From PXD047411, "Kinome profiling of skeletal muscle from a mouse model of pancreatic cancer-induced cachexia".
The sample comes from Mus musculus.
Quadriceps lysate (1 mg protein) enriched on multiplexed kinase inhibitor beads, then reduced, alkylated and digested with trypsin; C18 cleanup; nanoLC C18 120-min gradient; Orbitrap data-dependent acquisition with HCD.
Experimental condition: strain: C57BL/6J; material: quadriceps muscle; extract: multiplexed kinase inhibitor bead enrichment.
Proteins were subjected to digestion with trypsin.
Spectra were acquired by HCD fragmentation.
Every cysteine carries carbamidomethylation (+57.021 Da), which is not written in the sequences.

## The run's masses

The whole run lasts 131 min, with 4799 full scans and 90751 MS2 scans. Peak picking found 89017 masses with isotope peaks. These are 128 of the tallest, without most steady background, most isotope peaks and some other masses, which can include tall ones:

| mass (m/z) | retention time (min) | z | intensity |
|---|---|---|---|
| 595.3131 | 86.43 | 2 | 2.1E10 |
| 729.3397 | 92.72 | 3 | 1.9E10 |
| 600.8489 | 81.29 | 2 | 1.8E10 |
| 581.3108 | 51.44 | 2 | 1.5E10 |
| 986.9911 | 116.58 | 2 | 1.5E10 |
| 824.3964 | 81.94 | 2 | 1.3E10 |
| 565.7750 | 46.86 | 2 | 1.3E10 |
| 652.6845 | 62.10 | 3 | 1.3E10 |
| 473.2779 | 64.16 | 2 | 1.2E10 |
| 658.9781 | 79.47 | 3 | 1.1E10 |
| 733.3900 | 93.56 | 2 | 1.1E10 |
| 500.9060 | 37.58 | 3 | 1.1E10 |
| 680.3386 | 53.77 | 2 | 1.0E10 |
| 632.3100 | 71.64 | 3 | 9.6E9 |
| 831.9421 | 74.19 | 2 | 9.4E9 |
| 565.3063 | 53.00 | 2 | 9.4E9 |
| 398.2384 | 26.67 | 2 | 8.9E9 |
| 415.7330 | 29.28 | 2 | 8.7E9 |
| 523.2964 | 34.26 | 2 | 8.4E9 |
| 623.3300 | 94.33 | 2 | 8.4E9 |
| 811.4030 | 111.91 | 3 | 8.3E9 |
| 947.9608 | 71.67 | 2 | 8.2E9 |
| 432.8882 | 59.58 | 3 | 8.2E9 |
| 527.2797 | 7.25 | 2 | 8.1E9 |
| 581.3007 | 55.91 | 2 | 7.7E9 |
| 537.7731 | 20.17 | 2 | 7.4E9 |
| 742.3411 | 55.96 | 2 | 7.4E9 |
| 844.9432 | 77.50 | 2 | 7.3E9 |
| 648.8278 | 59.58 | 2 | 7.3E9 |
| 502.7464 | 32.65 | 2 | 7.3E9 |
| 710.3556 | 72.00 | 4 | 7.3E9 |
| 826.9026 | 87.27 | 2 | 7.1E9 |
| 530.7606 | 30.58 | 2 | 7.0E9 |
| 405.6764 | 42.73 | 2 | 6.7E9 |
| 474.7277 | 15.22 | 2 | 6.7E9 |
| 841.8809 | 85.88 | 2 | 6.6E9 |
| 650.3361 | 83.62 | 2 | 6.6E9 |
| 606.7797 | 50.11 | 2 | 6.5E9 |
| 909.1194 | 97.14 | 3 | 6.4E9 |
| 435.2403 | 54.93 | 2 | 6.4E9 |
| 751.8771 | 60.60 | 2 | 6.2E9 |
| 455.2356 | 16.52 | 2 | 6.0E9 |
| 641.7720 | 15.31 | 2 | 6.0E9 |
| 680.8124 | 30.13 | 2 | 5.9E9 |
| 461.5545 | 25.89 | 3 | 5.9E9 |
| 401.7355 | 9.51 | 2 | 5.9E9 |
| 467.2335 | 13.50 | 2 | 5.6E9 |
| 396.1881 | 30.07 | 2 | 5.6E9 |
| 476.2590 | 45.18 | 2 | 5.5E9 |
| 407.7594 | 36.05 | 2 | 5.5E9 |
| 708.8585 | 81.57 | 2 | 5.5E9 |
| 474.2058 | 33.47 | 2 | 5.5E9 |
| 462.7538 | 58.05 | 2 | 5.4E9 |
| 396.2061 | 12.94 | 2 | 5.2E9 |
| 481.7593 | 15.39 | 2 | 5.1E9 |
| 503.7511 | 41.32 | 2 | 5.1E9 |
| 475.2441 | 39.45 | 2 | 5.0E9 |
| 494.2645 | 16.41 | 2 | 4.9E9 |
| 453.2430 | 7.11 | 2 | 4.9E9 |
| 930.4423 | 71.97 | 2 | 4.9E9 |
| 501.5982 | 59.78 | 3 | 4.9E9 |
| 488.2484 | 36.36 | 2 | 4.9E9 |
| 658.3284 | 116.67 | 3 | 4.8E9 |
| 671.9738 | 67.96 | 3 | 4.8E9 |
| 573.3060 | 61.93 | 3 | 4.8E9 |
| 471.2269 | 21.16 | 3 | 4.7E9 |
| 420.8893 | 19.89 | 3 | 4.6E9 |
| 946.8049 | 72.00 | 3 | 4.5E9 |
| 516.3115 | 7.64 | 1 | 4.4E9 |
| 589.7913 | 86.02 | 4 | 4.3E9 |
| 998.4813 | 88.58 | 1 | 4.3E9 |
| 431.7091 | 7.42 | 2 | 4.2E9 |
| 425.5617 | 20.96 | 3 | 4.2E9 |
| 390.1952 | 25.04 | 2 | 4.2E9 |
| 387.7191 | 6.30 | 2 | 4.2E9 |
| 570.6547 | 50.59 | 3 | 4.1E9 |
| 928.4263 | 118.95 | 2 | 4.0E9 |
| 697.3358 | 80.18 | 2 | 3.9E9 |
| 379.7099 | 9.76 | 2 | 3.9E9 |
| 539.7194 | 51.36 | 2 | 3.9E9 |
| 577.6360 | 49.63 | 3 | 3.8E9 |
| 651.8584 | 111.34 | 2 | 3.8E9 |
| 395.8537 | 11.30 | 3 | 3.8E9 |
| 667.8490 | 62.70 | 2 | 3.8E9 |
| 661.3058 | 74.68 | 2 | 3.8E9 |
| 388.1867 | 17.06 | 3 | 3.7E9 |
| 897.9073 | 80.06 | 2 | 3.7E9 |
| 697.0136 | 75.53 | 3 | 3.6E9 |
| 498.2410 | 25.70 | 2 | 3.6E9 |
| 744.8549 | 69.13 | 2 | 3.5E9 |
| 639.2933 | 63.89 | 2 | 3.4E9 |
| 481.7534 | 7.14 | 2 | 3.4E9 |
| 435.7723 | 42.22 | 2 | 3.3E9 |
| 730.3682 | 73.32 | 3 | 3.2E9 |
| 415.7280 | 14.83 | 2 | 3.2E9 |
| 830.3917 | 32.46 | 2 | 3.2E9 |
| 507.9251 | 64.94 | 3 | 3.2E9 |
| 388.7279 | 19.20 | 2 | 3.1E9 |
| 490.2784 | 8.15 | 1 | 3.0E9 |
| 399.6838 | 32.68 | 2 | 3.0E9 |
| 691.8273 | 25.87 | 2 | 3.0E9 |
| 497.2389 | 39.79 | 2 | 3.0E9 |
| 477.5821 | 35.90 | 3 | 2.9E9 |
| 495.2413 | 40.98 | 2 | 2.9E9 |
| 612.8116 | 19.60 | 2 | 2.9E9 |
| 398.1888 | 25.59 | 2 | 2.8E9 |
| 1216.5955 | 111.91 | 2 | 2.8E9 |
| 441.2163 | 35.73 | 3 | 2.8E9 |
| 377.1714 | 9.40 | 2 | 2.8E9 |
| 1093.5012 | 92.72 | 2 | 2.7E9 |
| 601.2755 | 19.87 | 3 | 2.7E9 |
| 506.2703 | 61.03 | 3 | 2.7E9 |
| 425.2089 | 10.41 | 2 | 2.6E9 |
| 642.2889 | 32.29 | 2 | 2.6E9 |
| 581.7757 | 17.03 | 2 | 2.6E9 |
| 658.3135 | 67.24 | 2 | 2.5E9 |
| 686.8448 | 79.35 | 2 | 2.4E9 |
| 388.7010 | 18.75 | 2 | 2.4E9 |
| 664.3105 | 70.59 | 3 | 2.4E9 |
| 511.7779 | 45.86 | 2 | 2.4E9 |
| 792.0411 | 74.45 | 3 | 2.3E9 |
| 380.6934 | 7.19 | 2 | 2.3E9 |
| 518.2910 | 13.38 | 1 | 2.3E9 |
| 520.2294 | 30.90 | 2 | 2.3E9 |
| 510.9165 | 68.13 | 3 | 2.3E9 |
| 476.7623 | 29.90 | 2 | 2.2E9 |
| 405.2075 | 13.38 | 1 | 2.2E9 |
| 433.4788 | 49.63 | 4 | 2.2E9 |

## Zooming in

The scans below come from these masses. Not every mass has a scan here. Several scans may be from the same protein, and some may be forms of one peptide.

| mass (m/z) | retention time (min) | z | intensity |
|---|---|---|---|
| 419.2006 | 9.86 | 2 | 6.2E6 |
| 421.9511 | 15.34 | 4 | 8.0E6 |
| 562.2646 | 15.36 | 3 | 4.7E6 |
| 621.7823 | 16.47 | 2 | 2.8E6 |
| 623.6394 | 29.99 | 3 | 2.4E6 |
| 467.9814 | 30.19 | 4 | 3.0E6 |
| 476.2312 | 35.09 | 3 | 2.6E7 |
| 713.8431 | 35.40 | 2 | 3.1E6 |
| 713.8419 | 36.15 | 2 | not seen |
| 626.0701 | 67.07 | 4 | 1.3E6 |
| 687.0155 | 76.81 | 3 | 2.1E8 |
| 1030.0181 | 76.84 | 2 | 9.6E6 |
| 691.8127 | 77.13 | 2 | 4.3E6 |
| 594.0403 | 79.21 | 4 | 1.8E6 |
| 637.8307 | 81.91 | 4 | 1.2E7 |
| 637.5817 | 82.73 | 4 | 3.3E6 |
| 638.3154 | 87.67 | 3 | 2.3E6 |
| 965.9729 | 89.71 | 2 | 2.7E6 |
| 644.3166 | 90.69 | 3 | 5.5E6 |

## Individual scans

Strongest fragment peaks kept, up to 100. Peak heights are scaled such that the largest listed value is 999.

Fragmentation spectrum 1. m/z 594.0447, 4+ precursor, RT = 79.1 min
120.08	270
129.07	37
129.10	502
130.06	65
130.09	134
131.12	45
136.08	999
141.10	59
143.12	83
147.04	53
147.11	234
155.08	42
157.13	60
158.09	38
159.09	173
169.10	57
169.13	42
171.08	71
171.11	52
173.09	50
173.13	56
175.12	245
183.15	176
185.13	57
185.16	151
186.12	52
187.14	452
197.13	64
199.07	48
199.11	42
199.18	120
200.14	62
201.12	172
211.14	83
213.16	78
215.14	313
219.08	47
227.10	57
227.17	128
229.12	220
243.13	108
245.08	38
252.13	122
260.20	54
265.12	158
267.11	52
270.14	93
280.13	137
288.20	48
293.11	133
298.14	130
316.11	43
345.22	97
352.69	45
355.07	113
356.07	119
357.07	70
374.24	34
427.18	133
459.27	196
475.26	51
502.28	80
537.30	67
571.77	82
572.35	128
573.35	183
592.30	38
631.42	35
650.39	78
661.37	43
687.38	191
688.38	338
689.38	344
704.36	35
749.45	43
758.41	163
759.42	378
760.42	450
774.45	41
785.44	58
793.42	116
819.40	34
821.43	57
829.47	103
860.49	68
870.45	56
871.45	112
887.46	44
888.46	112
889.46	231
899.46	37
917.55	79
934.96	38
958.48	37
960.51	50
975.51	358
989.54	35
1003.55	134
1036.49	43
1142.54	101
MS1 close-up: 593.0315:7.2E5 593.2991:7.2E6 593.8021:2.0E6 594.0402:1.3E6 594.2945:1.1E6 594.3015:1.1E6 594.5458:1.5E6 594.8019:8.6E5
Proposed sequence: YEVLALLYHEPPEDDKASQR
Conf.: 90%
Protein: Calsequestrin-1 (Casq1, O09165)
Identified fragments: {"y1+": 175.12, "y6+": 704.36, "y6++": 352.69, "y7+": 819.40, "y10+": 1142.54, "y10++": 571.77, "y16++": 934.96, "b2+": 293.11, "b6+": 689.38, "y1-NH3+": 158.09, "a2+": 265.12, "immonium Y": 136.08}

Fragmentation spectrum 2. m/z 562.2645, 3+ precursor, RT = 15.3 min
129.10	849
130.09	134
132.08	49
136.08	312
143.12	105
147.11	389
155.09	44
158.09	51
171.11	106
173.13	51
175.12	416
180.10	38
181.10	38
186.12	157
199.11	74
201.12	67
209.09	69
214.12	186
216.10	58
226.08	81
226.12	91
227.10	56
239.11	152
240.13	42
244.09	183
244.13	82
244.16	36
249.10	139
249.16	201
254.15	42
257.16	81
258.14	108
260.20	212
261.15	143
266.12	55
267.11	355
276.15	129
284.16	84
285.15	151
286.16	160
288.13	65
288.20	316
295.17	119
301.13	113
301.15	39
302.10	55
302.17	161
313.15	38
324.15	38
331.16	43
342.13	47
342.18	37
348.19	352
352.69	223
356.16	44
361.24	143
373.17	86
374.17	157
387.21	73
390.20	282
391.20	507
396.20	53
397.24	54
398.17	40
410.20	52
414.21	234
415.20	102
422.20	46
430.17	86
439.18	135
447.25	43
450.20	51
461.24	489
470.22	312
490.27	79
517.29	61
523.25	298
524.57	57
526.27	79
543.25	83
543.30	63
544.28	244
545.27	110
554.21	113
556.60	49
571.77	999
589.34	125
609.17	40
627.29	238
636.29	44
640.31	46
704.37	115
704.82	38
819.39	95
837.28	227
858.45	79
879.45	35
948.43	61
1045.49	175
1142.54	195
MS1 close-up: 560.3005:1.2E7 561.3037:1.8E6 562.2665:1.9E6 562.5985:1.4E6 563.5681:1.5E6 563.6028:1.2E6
Compared with scan 1, the neutral mass is about 688.38 Da lighter. Shared peaks include scan 1's y1+, y6+, y6++, y7+, y10+ and y10++.
Proposed sequence: LYHEPPEDDKASQR
Conf.: 99%
Protein: Calsequestrin-1 (Casq1, O09165)
Identified fragments: {"y1+": 175.12, "y4+": 461.24, "y5+": 589.34, "y5++": 295.17, "y6+": 704.37, "y6++": 352.69, "y7+": 819.39, "y7++": 410.20, "y8+": 948.43, "y9+": 1045.49, "y9++": 523.25, "y10+": 1142.54, "y10++": 571.77, "y11++": 636.29, "y12++": 704.82, "y12+++": 470.22, "y13+++": 524.57, "b3+": 414.21, "b5+": 640.31, "y1-NH3+": 158.09, "y11-H2O++": 627.29, "b3-H2O+": 396.20, "a2+": 249.16, "internal EPP": 324.15, "internal PED": 342.13, "internal YHE": 430.17, "internal PPED": 439.18, "internal PPEDD": 554.21, "immonium Y": 136.08}

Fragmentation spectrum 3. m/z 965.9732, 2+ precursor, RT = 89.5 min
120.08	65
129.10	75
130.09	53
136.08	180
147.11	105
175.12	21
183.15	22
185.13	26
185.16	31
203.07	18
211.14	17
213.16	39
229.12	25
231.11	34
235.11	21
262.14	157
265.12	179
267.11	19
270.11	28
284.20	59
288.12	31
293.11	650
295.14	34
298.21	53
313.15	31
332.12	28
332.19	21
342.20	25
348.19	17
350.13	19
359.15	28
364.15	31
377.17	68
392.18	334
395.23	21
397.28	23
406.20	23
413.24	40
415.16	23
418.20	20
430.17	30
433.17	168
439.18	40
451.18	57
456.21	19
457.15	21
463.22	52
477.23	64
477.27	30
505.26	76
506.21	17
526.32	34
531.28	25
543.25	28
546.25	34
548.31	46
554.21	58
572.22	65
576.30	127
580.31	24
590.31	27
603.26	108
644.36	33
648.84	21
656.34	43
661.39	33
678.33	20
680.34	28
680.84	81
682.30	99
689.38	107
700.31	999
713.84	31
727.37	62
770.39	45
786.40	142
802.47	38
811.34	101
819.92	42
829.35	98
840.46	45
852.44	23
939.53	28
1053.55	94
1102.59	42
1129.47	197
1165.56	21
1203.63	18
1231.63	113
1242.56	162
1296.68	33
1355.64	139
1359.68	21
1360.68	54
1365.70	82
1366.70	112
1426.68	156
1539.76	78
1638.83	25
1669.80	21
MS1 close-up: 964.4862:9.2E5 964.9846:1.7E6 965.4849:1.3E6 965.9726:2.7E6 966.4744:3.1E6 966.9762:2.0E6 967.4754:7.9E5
Against scan 1, the neutral mass is about 442.22 Da lighter. Recurring here: scan 1's b2+ and b6+. Moved by the same mass, divided by the ion's charge: scan 1's y10+ to 700.31 (y6+ here), y16++ to 713.84 (y12++ here).
Proposed sequence: YEVLALLYHEPPEDDK
Conf.: 99%
Protein: Calsequestrin-1 (Casq1, O09165)
Identified fragments: {"y1+": 147.11, "y2+": 262.14, "y3+": 377.17, "y4+": 506.21, "y5+": 603.26, "y6+": 700.31, "y7+": 829.35, "y9+": 1129.47, "y10+": 1242.56, "y11+": 1355.64, "y11++": 678.33, "y12+": 1426.68, "y12++": 713.84, "y13+": 1539.76, "y13++": 770.39, "y14+": 1638.83, "y14++": 819.92, "b2+": 293.11, "b3+": 392.18, "b4+": 505.26, "b5+": 576.30, "b6+": 689.38, "b7+": 802.47, "b9+": 1102.59, "b10+": 1231.63, "b14+": 1669.80, "y1-H2O+": 129.10, "y1-NH3+": 130.09, "y3-H2O+": 359.15, "y6-H2O+": 682.30, "y7-H2O+": 811.34, "a2+": 265.12, "a4+": 477.27, "a5+": 548.31, "a6+": 661.39, "a10+": 1203.63, "internal LA": 185.13, "internal VL-CO": 185.16, "internal VL": 213.16, "internal EV": 229.12, "internal HE": 267.11, "internal VLA": 284.20, "internal LAL": 298.21, "internal EVL": 342.20, "internal VLAL": 397.28, "internal EVLA": 413.24, "internal YHE": 430.17, "internal PPED": 439.18, "internal PEDD": 457.15, "internal LYHE": 543.25, "internal PPEDD": 554.21, "immonium Y": 136.08}

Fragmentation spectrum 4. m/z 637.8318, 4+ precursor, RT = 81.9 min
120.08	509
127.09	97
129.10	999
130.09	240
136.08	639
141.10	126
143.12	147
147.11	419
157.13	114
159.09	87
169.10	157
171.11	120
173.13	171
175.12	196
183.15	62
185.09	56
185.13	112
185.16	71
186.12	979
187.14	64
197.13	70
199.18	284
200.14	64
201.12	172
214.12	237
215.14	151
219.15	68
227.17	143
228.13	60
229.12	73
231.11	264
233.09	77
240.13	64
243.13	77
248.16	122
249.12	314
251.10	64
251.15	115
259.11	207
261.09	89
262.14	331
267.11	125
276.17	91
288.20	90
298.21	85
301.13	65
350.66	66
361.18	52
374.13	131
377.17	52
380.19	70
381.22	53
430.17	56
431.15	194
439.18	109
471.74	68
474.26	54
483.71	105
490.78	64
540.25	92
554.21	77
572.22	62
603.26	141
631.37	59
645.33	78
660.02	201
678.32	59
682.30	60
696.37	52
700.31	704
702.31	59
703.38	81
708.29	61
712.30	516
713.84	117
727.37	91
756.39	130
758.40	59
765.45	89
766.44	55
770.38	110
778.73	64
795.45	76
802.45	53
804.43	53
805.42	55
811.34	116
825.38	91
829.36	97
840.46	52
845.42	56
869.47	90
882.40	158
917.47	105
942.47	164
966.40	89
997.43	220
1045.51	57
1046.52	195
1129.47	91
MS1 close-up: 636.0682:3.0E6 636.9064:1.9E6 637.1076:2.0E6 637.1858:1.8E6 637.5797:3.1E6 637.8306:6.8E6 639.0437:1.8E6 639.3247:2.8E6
Proposed sequence: NVFKKYEVLALLYHEPPEDDK as its M+1 isotope
Conf.: 99%
Protein: Calsequestrin-1 (Casq1, O09165)
Identified fragments: {"y1+": 147.11, "y2+": 262.14, "y3+": 377.17, "y5+": 603.26, "y6+": 700.31, "y6++": 350.66, "y7+": 829.36, "y8+": 966.40, "y8++": 483.71, "y9+": 1129.47, "y11++": 678.32, "y12++": 713.84, "y13++": 770.38, "y19+++": 778.73, "b2+": 214.12, "b3+": 361.18, "y1-H2O+": 129.10, "y1-NH3+": 130.09, "y6-H2O+": 682.30, "y7-H2O+": 811.34, "a2+": 186.12, "internal LAL": 298.21, "internal YHE": 430.17, "internal PPED": 439.18, "internal PPEDD": 554.21, "immonium F": 120.08, "immonium Y": 136.08}

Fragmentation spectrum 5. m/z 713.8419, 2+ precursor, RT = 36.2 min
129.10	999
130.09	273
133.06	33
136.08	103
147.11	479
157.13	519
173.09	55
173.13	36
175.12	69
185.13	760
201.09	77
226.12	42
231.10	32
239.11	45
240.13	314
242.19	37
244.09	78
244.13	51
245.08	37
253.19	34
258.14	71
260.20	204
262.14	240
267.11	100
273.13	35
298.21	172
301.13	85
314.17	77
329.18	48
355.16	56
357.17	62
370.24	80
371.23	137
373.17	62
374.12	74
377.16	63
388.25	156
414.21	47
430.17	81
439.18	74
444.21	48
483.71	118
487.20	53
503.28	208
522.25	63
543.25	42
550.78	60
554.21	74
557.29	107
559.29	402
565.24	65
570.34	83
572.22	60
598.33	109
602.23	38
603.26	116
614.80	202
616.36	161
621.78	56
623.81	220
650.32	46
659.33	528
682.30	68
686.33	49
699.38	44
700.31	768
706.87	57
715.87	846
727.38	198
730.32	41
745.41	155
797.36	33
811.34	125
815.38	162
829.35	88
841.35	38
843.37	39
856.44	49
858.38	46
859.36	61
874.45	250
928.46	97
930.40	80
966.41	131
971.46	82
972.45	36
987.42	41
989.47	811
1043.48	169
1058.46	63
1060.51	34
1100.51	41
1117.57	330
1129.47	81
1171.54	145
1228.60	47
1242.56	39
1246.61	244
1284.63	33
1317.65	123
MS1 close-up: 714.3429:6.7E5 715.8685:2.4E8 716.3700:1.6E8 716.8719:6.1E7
Against scan 3, the neutral mass is about 504.26 Da lighter. Shared peaks include scan 3's y1+, y2+, y3+, y5+, y6+, y7+, y9+ and y10+. Shifted by that mass: that scan's b6+ to 185.13 (b2+ here), b7+ to 298.21 (b3+ here), b9+ to 598.33 (b5+ here), b10+ to 727.38 (b6+ here).
Proposed sequence: ALLYHEPPEDDK
Conf.: 99%
Protein: Calsequestrin-1 (Casq1, O09165)
Identified fragments: {"y1+": 147.11, "y2+": 262.14, "y3+": 377.16, "y5+": 603.26, "y6+": 700.31, "y7+": 829.35, "y8+": 966.41, "y8++": 483.71, "y9+": 1129.47, "y9++": 565.24, "y10+": 1242.56, "y10++": 621.78, "b2+": 185.13, "b3+": 298.21, "b5+": 598.33, "b6+": 727.38, "y1-H2O+": 129.10, "y1-NH3+": 130.09, "y2-H2O+": 244.13, "y6-H2O+": 682.30, "y7-H2O+": 811.34, "a2+": 157.13, "a5+": 570.34, "a6+": 699.38, "internal LYH": 414.21, "internal YHE": 430.17, "internal PPED": 439.18, "internal LYHE": 543.25, "internal PPEDD": 554.21, "immonium Y": 136.08}

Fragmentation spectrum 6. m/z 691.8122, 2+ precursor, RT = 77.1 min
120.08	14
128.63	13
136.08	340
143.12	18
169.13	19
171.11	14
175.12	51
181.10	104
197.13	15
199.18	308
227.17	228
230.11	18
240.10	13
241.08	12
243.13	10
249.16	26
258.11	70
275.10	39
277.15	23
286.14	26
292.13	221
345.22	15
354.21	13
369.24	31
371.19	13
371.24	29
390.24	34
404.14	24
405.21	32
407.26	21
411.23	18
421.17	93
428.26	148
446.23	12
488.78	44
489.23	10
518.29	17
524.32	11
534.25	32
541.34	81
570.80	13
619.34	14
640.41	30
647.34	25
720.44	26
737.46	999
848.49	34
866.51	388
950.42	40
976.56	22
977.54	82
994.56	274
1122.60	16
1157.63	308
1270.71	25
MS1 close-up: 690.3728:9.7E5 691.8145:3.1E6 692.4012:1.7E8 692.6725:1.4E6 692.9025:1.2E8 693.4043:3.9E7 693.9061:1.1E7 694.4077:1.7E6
Proposed sequence: GLDFPEYDGVDR
Conf.: 55%
Protein: Calsequestrin-1 (Casq1, O09165), if the peptide is right
Identified fragments: {"y1+": 175.12, "y4+": 446.23, "y8+": 950.42, "b2+": 171.11, "b3+": 286.14, "a2+": 143.12, "immonium F": 120.08, "immonium Y": 136.08}

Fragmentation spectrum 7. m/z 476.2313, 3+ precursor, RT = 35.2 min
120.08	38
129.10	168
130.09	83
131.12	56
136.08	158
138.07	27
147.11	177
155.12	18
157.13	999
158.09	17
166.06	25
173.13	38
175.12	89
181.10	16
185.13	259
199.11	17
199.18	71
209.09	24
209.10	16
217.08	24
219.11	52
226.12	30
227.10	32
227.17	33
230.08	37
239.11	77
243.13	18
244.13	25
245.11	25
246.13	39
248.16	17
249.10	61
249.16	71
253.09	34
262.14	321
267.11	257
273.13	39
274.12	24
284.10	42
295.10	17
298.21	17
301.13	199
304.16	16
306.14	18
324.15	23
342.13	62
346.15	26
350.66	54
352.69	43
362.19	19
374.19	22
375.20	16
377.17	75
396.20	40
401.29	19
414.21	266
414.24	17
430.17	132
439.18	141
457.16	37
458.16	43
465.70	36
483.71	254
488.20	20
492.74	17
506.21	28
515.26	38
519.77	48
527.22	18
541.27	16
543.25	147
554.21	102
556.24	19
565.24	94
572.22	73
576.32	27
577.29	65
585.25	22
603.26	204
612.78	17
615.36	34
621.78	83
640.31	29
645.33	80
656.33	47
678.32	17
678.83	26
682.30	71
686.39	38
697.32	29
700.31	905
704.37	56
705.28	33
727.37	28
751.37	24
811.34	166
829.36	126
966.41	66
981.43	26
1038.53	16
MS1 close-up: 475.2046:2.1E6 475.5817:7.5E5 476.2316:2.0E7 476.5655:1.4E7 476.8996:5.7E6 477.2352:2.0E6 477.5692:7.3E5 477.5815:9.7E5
Same neutral mass as scan 5, at another charge. Shared peaks include that scan's y3+, y5+, y6+, y7+, y8+, y8++, y9++ and y10++.
Proposed sequence: ALLYHEPPEDDK
Conf.: 99%
Protein: Calsequestrin-1 (Casq1, O09165)
Identified fragments: {"y1+": 147.11, "y2+": 262.14, "y3+": 377.17, "y4+": 506.21, "y5+": 603.26, "y6+": 700.31, "y6++": 350.66, "y7+": 829.36, "y8+": 966.41, "y8++": 483.71, "y9++": 565.24, "y10++": 621.78, "y11++": 678.32, "b2+": 185.13, "b3+": 298.21, "b6+": 727.37, "y1-H2O+": 129.10, "y1-NH3+": 130.09, "y2-H2O+": 244.13, "y2-NH3+": 245.11, "y4-H2O+": 488.20, "y5-H2O+": 585.25, "y6-H2O+": 682.30, "y7-H2O+": 811.34, "y9-H2O++": 556.24, "y10-H2O++": 612.78, "a2+": 157.13, "internal EP-CO": 199.11, "internal LL-CO": 199.18, "internal EP-H2O": 209.09, "internal EP": 227.10, "internal LL": 227.17, "internal HE-CO": 239.11, "internal HE-H2O": 249.10, "internal HE": 267.11, "internal YH-CO": 273.13, "internal YH": 301.13, "internal EPP-H2O": 306.14, "internal EPP": 324.15, "internal PED": 342.13, "internal LYH": 414.21, "internal YHE": 430.17, "internal PPED": 439.18, "internal PEDD": 457.16, "internal YHEP": 527.22, "internal LYHE": 543.25, "internal PPEDD": 554.21, "immonium Y": 136.08, "y11++ M+1": 678.83}

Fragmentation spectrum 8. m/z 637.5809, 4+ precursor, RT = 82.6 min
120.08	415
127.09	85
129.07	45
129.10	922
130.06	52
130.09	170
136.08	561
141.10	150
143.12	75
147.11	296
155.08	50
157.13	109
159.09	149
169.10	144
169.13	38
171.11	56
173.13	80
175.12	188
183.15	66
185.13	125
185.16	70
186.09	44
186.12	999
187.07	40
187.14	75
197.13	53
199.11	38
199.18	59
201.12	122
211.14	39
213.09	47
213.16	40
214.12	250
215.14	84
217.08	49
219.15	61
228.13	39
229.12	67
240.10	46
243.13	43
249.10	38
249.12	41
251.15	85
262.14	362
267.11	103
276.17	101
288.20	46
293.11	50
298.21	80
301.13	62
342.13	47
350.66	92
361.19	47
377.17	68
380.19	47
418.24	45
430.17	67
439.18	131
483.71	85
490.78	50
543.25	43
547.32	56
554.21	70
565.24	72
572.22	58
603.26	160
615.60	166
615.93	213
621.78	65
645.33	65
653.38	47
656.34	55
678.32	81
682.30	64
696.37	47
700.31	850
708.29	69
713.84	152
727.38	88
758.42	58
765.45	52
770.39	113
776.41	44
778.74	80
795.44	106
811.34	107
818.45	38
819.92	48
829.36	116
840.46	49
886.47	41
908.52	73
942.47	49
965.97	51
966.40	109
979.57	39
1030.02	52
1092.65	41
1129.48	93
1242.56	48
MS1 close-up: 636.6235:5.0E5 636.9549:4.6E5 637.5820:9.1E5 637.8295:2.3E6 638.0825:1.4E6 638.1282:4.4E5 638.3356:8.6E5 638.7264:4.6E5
Against scan 3, the neutral mass is about 616.36 Da heavier. Shared peaks include scan 3's y6+, y7+, y9+, y10+, y11++, y12++, y13++ and y14++.
Proposed sequence: NVFKKYEVLALLYHEPPEDDK
Conf.: 99%
Protein: Calsequestrin-1 (Casq1, O09165)
Identified fragments: {"y1+": 147.11, "y2+": 262.14, "y3+": 377.17, "y5+": 603.26, "y6+": 700.31, "y6++": 350.66, "y7+": 829.36, "y8++": 483.71, "y9+": 1129.48, "y9++": 565.24, "y10+": 1242.56, "y10++": 621.78, "y11++": 678.32, "y12++": 713.84, "y13++": 770.39, "y14++": 819.92, "y16++": 965.97, "y17++": 1030.02, "y19+++": 778.74, "b2+": 214.12, "b3+": 361.19, "b11++": 653.38, "y1-H2O+": 129.10, "y1-NH3+": 130.09, "y6-H2O+": 682.30, "y7-H2O+": 811.34, "a2+": 186.12, "internal LA-CO": 157.13, "internal LA": 185.13, "internal VL-CO": 185.16, "internal EV-CO": 201.12, "internal VL": 213.16, "internal EV": 229.12, "internal HE-H2O": 249.10, "internal HE": 267.11, "internal FK": 276.17, "internal YE": 293.11, "internal LAL": 298.21, "internal YH": 301.13, "internal PED": 342.13, "internal YHE": 430.17, "internal PPED": 439.18, "internal LYHE": 543.25, "internal PPEDD": 554.21, "immonium F": 120.08, "immonium Y": 136.08}

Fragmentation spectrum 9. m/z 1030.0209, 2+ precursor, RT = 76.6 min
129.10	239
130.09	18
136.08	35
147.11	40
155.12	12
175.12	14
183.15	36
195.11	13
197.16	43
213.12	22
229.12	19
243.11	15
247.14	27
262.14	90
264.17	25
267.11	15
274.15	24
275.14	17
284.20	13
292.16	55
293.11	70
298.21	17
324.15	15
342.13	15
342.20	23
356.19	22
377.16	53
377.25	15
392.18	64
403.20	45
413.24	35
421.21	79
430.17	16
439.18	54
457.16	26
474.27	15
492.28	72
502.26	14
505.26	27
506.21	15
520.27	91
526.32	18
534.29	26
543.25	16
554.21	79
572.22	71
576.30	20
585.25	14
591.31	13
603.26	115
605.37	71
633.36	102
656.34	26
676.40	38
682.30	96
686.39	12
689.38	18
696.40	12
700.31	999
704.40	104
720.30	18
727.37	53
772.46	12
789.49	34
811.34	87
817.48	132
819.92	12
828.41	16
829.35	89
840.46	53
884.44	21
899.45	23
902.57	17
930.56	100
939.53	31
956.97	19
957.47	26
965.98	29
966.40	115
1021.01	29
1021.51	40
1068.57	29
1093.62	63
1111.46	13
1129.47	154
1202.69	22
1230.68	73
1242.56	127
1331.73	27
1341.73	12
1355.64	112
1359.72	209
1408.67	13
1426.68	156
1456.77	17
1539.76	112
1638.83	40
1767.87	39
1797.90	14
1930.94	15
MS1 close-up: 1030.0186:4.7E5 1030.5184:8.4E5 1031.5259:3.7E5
Against scan 3, this peptide measures about 128.10 Da heavier. Shared peaks include that scan's y7+, y9+, y10+, y11+, y12+, y13+, y14+ and y14++. Shifted by that mass: scan 3's b2+ to 421.21 (b3+ here), b3+ to 520.27 (b4+ here), b4+ to 633.36 (b5+ here), b5+ to 704.40 (b6+ here), b6+ to 817.48 (b7+ here).
Proposed sequence: KYEVLALLYHEPPEDDK
Conf.: 99%
Protein: Calsequestrin-1 (Casq1, O09165)
Identified fragments: {"y1+": 147.11, "y2+": 262.14, "y3+": 377.16, "y4+": 506.21, "y5+": 603.26, "y6+": 700.31, "y7+": 829.35, "y8+": 966.40, "y9+": 1129.47, "y10+": 1242.56, "y11+": 1355.64, "y12+": 1426.68, "y13+": 1539.76, "y14+": 1638.83, "y14++": 819.92, "y15+": 1767.87, "y15++": 884.44, "y16+": 1930.94, "y16++": 965.98, "b2+": 292.16, "b3+": 421.21, "b4+": 520.27, "b5+": 633.36, "b6+": 704.40, "b7+": 817.48, "b8+": 930.56, "b9+": 1093.62, "b10+": 1230.68, "b11+": 1359.72, "b12+": 1456.77, "b15+": 1797.90, "b15++": 899.45, "b16++": 956.97, "y1-H2O+": 129.10, "y1-NH3+": 130.09, "y5-H2O+": 585.25, "y6-H2O+": 682.30, "y7-H2O+": 811.34, "y9-H2O+": 1111.46, "y12-H2O+": 1408.67, "b2-H2O+": 274.15, "b2-NH3+": 275.14, "b3-H2O+": 403.20, "b4-H2O+": 502.26, "b6-H2O+": 686.39, "b11-H2O+": 1341.73, "a2+": 264.17, "a4+": 492.28, "a5+": 605.37, "a6+": 676.40, "a7+": 789.49, "a8+": 902.57, "a10+": 1202.69, "a11+": 1331.73, "precursor-H2O++": 1021.01, "precursor-NH3++": 1021.51, "internal PP": 195.11, "internal EV": 229.12, "internal HE": 267.11, "internal VLA": 284.20, "internal YE": 293.11, "internal LAL": 298.21, "internal EPP": 324.15, "internal PED": 342.13, "internal EVL": 342.20, "internal YEV": 392.18, "internal EVLA": 413.24, "internal YHE": 430.17, "internal PPED": 439.18, "internal PEDD": 457.16, "internal YEVL": 505.26, "internal LYHE": 543.25, "internal PPEDD": 554.21, "immonium Y": 136.08, "b16++ M+1": 957.47}

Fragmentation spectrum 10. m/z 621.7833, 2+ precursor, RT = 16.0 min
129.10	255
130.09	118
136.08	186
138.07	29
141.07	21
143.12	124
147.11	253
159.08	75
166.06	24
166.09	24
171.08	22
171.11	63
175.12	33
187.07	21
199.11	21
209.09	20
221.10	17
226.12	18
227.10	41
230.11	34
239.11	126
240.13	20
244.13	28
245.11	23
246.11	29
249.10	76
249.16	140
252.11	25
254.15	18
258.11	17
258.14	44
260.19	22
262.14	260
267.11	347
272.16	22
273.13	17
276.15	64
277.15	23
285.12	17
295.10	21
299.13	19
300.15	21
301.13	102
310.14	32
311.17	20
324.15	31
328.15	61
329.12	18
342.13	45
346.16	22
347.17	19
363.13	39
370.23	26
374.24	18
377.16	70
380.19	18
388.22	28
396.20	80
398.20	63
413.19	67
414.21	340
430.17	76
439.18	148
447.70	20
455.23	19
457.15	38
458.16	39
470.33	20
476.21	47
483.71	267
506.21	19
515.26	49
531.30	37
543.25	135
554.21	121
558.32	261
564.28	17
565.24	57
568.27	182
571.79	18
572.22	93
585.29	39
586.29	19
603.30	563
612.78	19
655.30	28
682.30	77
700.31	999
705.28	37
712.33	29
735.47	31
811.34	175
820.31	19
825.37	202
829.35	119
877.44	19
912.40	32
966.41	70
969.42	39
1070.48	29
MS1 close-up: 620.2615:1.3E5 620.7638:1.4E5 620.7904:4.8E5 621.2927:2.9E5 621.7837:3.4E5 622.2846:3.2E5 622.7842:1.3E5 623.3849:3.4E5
Relative to scan 5, this peptide measures about 184.12 Da lighter. The peaks in common include scan 5's y1+, y2+, y3+, y6+, y7+, y8+, y8++ and y9++. Shifted by that mass: scan 5's b5+ to 414.21 (b3+ here), b6+ to 543.25 (b4+ here).
Proposed sequence: LYHEPPEDDK
Conf.: 99%
Protein: Calsequestrin-1 (Casq1, O09165)
Identified fragments: {"y1+": 147.11, "y2+": 262.14, "y3+": 377.16, "y4+": 506.21, "y6+": 700.31, "y7+": 829.35, "y8+": 966.41, "y8++": 483.71, "y9++": 565.24, "b2+": 277.15, "b3+": 414.21, "b4+": 543.25, "y1-H2O+": 129.10, "y1-NH3+": 130.09, "y2-H2O+": 244.13, "y2-NH3+": 245.11, "y6-H2O+": 682.30, "y7-H2O+": 811.34, "b3-H2O+": 396.20, "a2+": 249.16, "a4+": 515.26, "precursor-H2O++": 612.78, "internal EP-CO": 199.11, "internal EP-H2O": 209.09, "internal EP": 227.10, "internal HE-CO": 239.11, "internal HE-H2O": 249.10, "internal HE": 267.11, "internal YH-CO": 273.13, "internal YH": 301.13, "internal EPP": 324.15, "internal PED": 342.13, "internal YHE": 430.17, "internal PPED": 439.18, "internal PEDD": 457.15, "internal PPEDD": 554.21, "immonium Y": 136.08}

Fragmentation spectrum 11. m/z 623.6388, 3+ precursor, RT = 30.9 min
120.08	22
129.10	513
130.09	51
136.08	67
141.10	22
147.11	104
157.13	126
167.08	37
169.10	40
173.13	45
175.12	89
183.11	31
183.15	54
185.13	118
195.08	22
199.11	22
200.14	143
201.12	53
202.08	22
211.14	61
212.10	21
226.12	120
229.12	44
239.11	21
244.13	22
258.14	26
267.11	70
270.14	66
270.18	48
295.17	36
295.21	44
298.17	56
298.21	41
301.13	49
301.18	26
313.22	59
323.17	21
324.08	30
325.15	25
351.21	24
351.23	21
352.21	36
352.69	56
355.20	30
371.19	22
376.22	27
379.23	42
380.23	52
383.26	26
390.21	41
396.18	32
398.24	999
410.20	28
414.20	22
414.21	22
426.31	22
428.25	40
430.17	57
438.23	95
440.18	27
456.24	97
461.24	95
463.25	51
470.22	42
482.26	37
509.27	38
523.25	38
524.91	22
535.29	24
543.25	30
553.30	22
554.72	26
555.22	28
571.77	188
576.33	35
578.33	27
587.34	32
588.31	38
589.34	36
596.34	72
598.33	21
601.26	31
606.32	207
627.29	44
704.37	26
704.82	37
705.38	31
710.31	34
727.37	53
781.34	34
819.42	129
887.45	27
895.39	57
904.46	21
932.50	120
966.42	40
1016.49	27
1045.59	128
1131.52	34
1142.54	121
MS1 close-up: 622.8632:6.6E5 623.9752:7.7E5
Against scan 2, the neutral mass is about 184.12 Da heavier. Shared peaks include that scan's y5++, y6+, y6++, y7++, y9++, y10+, y10++ and y12++. Moved by the same mass: that scan's b3+ to 598.33 (b5+ here).
Proposed sequence: ALLYHEPPEDDKASQR
Conf.: 99%
Protein: Calsequestrin-1 (Casq1, O09165)
Identified fragments: {"y1+": 175.12, "y3+": 390.21, "y4+": 461.24, "y5+": 589.34, "y5++": 295.17, "y6+": 704.37, "y6++": 352.69, "y7++": 410.20, "y9++": 523.25, "y10+": 1142.54, "y10++": 571.77, "y12++": 704.82, "b2+": 185.13, "b3+": 298.21, "b5+": 598.33, "b6+": 727.37, "y11-H2O++": 627.29, "a2+": 157.13, "immonium Y": 136.08}

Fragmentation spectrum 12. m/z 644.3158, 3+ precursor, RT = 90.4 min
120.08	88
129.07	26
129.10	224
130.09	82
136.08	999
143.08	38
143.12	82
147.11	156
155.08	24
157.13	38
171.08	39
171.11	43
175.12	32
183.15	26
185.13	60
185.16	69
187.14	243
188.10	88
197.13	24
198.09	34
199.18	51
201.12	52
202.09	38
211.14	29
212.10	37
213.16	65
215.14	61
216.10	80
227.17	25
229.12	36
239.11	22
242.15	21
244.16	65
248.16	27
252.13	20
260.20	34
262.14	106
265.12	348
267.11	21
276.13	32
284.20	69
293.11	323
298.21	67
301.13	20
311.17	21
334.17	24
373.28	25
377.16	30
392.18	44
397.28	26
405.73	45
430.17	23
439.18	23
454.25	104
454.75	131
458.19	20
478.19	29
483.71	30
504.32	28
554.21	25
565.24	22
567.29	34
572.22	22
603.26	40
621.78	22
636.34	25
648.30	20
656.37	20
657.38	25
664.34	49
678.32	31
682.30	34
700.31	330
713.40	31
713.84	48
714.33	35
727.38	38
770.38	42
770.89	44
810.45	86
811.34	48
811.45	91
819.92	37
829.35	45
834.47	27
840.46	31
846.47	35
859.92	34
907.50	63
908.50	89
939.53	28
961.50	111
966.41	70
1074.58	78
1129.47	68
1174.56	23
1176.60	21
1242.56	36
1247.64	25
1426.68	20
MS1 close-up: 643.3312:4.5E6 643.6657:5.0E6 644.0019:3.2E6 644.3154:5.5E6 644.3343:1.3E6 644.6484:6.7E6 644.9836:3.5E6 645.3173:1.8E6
The same neutral mass as scan 3, at another charge. Recurring here: that scan's y7+, y9+, y10+, y11++, y12+, y12++, y13++ and y14++.
Proposed sequence: YEVLALLYHEPPEDDK
Conf.: 99%
Protein: Calsequestrin-1 (Casq1, O09165)
Identified fragments: {"y1+": 147.11, "y2+": 262.14, "y3+": 377.16, "y5+": 603.26, "y6+": 700.31, "y7+": 829.35, "y8+": 966.41, "y8++": 483.71, "y9+": 1129.47, "y9++": 565.24, "y10+": 1242.56, "y10++": 621.78, "y11++": 678.32, "y12+": 1426.68, "y12++": 713.84, "y13++": 770.38, "y14++": 819.92, "b2+": 293.11, "b3+": 392.18, "y1-H2O+": 129.10, "y1-NH3+": 130.09, "y6-H2O+": 682.30, "y7-H2O+": 811.34, "a2+": 265.12, "internal LA-CO": 157.13, "internal LA": 185.13, "internal VL-CO": 185.16, "internal LL-CO": 199.18, "internal EV-CO": 201.12, "internal VL": 213.16, "internal LL": 227.17, "internal EV": 229.12, "internal HE-CO": 239.11, "internal HE": 267.11, "internal VLA": 284.20, "internal LAL": 298.21, "internal YH": 301.13, "internal VLAL": 397.28, "internal YHE": 430.17, "internal PPED": 439.18, "internal PPEDD": 554.21, "immonium Y": 136.08, "y13++ M+1": 770.89}
Likely co-fragmented peptide: AVYAQDPLYPPGPPAFPK [z=3] - b2+ 171.11, y2+ 244.16, b3+ 334.17, b6+ 648.30, y6+ 656.37, y7+ 713.40, y8+ 810.45, y9+ 907.50

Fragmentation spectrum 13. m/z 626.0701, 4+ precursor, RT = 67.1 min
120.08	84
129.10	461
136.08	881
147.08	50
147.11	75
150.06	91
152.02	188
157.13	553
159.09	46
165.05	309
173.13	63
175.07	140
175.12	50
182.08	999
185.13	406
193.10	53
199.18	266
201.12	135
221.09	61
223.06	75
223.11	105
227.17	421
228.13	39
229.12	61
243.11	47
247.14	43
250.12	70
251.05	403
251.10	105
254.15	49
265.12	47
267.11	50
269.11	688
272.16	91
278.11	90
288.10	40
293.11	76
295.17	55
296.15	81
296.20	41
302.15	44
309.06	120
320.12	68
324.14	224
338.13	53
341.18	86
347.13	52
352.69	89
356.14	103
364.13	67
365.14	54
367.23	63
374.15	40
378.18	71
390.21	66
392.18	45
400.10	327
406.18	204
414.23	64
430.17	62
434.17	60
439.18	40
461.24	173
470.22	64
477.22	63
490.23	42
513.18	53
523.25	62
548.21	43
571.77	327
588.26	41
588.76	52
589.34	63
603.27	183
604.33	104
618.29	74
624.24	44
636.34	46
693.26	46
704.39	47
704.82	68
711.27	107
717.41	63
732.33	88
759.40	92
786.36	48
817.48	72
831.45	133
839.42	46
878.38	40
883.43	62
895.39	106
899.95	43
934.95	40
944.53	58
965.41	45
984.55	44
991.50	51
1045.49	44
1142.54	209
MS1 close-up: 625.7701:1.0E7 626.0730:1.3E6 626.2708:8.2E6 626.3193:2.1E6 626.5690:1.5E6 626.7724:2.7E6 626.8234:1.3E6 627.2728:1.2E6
Relative to scan 1, this peptide measures about 128.10 Da heavier. Shared peaks include scan 1's y1+, y6++, y10+, y10++ and y16++. Shifted by that mass: scan 1's b6+ to 817.48 (b7+ here).
Proposed sequence: KYEVLALLYHEPPEDDKASQR
Conf.: 99%
Protein: Calsequestrin-1 (Casq1, O09165)
Identified fragments: {"y1+": 175.12, "y3+": 390.21, "y4+": 461.24, "y5+": 589.34, "y5++": 295.17, "y6++": 352.69, "y9+": 1045.49, "y9++": 523.25, "y10+": 1142.54, "y10++": 571.77, "y12++": 704.82, "y12+++": 470.22, "y13++": 786.36, "y16++": 934.95, "y17++": 991.50, "b6+": 704.39, "b7+": 817.48, "immonium Y": 136.08}

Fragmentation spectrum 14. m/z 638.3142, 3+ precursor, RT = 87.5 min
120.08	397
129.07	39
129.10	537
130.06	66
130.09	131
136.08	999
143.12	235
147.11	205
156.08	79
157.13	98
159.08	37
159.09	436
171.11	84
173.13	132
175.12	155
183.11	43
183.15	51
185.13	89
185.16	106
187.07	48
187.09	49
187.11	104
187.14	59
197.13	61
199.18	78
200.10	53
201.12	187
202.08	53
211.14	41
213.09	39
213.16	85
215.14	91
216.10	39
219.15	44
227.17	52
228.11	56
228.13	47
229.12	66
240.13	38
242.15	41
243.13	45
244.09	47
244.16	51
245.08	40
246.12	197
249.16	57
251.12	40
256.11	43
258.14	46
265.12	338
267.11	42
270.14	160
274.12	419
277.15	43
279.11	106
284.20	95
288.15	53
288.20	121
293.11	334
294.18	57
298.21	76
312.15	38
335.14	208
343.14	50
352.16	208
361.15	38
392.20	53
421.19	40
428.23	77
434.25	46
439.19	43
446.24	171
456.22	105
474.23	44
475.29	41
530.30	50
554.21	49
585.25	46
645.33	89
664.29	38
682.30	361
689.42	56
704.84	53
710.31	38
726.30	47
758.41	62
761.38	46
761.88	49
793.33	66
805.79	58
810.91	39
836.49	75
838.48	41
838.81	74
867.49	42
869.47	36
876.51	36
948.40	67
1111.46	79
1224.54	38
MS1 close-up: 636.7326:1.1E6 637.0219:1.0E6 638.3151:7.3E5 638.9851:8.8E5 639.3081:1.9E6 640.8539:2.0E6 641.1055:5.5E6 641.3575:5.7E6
Proposed sequence: YEVLALLYHEPPED(-h2o)DK
Conf.: 40%
Other candidates: YEVLALLYHEPPEDD(-h2o)K, 40%; YEVLALLYHEPPE(-h2o)DDK, 10%
Too few site-determining ions to place the modification firmly.
Protein: Calsequestrin-1 (Casq1, O09165)
Identified fragments for the first candidate: {"y1+": 147.11, "y5+": 585.25, "y6+": 682.30, "y8+": 948.40, "y9+": 1111.46, "y10+": 1224.54, "y12++": 704.84, "y13++": 761.38, "y14++": 810.91, "b2+": 293.11, "y1-H2O+": 129.10, "y1-NH3+": 130.09, "y6-H2O+": 664.29, "y7-H2O+": 793.33, "a2+": 265.12, "internal VLA": 284.20, "internal LAL": 298.21, "immonium Y": 136.08, "y13++ M+1": 761.88}

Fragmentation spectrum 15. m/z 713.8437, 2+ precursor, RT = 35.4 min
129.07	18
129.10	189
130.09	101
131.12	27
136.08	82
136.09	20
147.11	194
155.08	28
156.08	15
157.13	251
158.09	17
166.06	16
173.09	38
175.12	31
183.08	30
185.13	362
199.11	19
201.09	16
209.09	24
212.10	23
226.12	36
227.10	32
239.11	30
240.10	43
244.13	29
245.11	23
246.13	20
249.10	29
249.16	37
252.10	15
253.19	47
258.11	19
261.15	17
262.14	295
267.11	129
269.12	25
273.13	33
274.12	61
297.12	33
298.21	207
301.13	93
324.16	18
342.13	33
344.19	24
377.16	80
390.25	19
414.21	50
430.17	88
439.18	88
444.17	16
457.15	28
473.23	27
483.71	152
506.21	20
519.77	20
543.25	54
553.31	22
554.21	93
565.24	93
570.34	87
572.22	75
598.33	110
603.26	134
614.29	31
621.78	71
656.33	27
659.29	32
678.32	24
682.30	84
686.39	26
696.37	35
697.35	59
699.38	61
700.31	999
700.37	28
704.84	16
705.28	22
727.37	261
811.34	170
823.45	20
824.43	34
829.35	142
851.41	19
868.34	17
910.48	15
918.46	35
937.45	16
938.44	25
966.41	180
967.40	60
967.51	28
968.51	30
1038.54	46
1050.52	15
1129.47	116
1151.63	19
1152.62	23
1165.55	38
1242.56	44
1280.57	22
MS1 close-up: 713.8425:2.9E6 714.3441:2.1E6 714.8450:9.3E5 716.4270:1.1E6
Same neutral mass as scan 7, in a different charge state and at about the same time. Shared peaks include scan 7's y5+, y6+, y7+, y8+, y8++, y9++, y10++ and y11++.
Proposed sequence: ALLYHEPPEDDK
Conf.: 99%
Protein: Calsequestrin-1 (Casq1, O09165)
Identified fragments: {"y1+": 147.11, "y2+": 262.14, "y3+": 377.16, "y4+": 506.21, "y5+": 603.26, "y6+": 700.31, "y7+": 829.35, "y8+": 966.41, "y8++": 483.71, "y9+": 1129.47, "y9++": 565.24, "y10+": 1242.56, "y10++": 621.78, "y11++": 678.32, "b2+": 185.13, "b3+": 298.21, "b5+": 598.33, "b6+": 727.37, "b7+": 824.43, "b9+": 1050.52, "b10+": 1165.55, "b11+": 1280.57, "y1-H2O+": 129.10, "y1-NH3+": 130.09, "y2-H2O+": 244.13, "y2-NH3+": 245.11, "y6-H2O+": 682.30, "y7-H2O+": 811.34, "a2+": 157.13, "a5+": 570.34, "a6+": 699.38, "precursor-H2O++": 704.84, "internal EP-CO": 199.11, "internal EP-H2O": 209.09, "internal EP": 227.10, "internal HE-CO": 239.11, "internal HE-H2O": 249.10, "internal HE": 267.11, "internal YH-CO": 273.13, "internal YH": 301.13, "internal EPP": 324.16, "internal PED": 342.13, "internal LYH": 414.21, "internal YHE": 430.17, "internal PPED": 439.18, "internal PEDD": 457.15, "internal LYHE": 543.25, "internal PPEDD": 554.21, "immonium Y": 136.08}

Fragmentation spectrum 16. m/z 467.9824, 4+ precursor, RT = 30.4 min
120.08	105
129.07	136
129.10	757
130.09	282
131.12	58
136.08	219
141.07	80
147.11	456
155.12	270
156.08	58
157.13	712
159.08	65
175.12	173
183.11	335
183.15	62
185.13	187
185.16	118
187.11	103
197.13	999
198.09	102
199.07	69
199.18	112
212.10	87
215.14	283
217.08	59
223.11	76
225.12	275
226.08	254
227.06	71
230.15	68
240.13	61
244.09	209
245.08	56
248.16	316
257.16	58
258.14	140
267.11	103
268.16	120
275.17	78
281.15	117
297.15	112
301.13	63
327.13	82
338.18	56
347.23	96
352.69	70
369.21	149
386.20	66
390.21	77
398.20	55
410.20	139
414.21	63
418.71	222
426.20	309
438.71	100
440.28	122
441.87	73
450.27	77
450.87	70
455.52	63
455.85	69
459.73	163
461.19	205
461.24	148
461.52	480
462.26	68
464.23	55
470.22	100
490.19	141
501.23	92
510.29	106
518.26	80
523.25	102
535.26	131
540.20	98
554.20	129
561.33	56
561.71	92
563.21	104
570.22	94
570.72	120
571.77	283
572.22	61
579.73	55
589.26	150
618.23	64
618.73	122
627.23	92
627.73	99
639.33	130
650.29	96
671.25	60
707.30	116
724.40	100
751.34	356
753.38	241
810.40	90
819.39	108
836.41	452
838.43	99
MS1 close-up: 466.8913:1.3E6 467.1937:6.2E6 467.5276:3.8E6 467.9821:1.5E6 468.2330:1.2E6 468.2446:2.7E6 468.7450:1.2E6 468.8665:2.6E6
The same neutral mass as scan 11, in a different charge state. The peaks in common include scan 11's b2+, y1+, y3+, y4+, y6++, y7++, y9++ and y10++.
Proposed sequence: ALLYHEPPEDDKASQR
Conf.: 95%
Protein: Calsequestrin-1 (Casq1, O09165)
Identified fragments: {"y1+": 175.12, "y3+": 390.21, "y4+": 461.24, "y6++": 352.69, "y7+": 819.39, "y7++": 410.20, "y9++": 523.25, "y10++": 571.77, "y12+++": 470.22, "b2+": 185.13, "a2+": 157.13, "immonium Y": 136.08}

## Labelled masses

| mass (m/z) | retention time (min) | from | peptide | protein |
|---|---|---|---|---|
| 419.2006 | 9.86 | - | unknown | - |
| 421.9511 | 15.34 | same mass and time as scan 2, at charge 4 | LYHEPPEDDKASQR | Casq1 |
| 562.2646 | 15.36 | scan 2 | LYHEPPEDDKASQR | Casq1 |
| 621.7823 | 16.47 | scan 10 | LYHEPPEDDK | Casq1 |
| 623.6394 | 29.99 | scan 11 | ALLYHEPPEDDKASQR | Casq1 |
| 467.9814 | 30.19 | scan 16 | ALLYHEPPEDDKASQR | Casq1 |
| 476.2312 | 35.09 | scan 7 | ALLYHEPPEDDK | Casq1 |
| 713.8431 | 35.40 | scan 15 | ALLYHEPPEDDK | Casq1 |
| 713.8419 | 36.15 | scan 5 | ALLYHEPPEDDK | Casq1 |
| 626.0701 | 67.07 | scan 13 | KYEVLALLYHEPPEDDKASQR | Casq1 |
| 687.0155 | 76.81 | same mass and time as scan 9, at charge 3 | KYEVLALLYHEPPEDDK | Casq1 |
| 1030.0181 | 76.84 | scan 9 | KYEVLALLYHEPPEDDK | Casq1 |
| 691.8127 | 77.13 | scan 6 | GLDFPEYDGVDR (uncertain) | Casq1, if the peptide is right |
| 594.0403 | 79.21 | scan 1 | YEVLALLYHEPPEDDKASQR | Casq1 |
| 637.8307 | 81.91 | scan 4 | NVFKKYEVLALLYHEPPEDDK as its M+1 isotope | Casq1 |
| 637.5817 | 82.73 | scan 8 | NVFKKYEVLALLYHEPPEDDK | Casq1 |
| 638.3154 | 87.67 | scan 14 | YEVLALLYHEPPED(-h2o)DK (site uncertain) | Casq1 |
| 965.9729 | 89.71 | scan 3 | YEVLALLYHEPPEDDK | Casq1 |
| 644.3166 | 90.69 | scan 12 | YEVLALLYHEPPEDDK | Casq1 |

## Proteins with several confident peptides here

- Scans 1, 2, 3, 4, 5, 7, 8, 9, 10, 11, 12, 13, 14, 15 and 16: 9 peptides of Calsequestrin-1 (Casq1, O09165). These scans cover residues 59-83 of its 405 residues. Scan 6 may belong here too.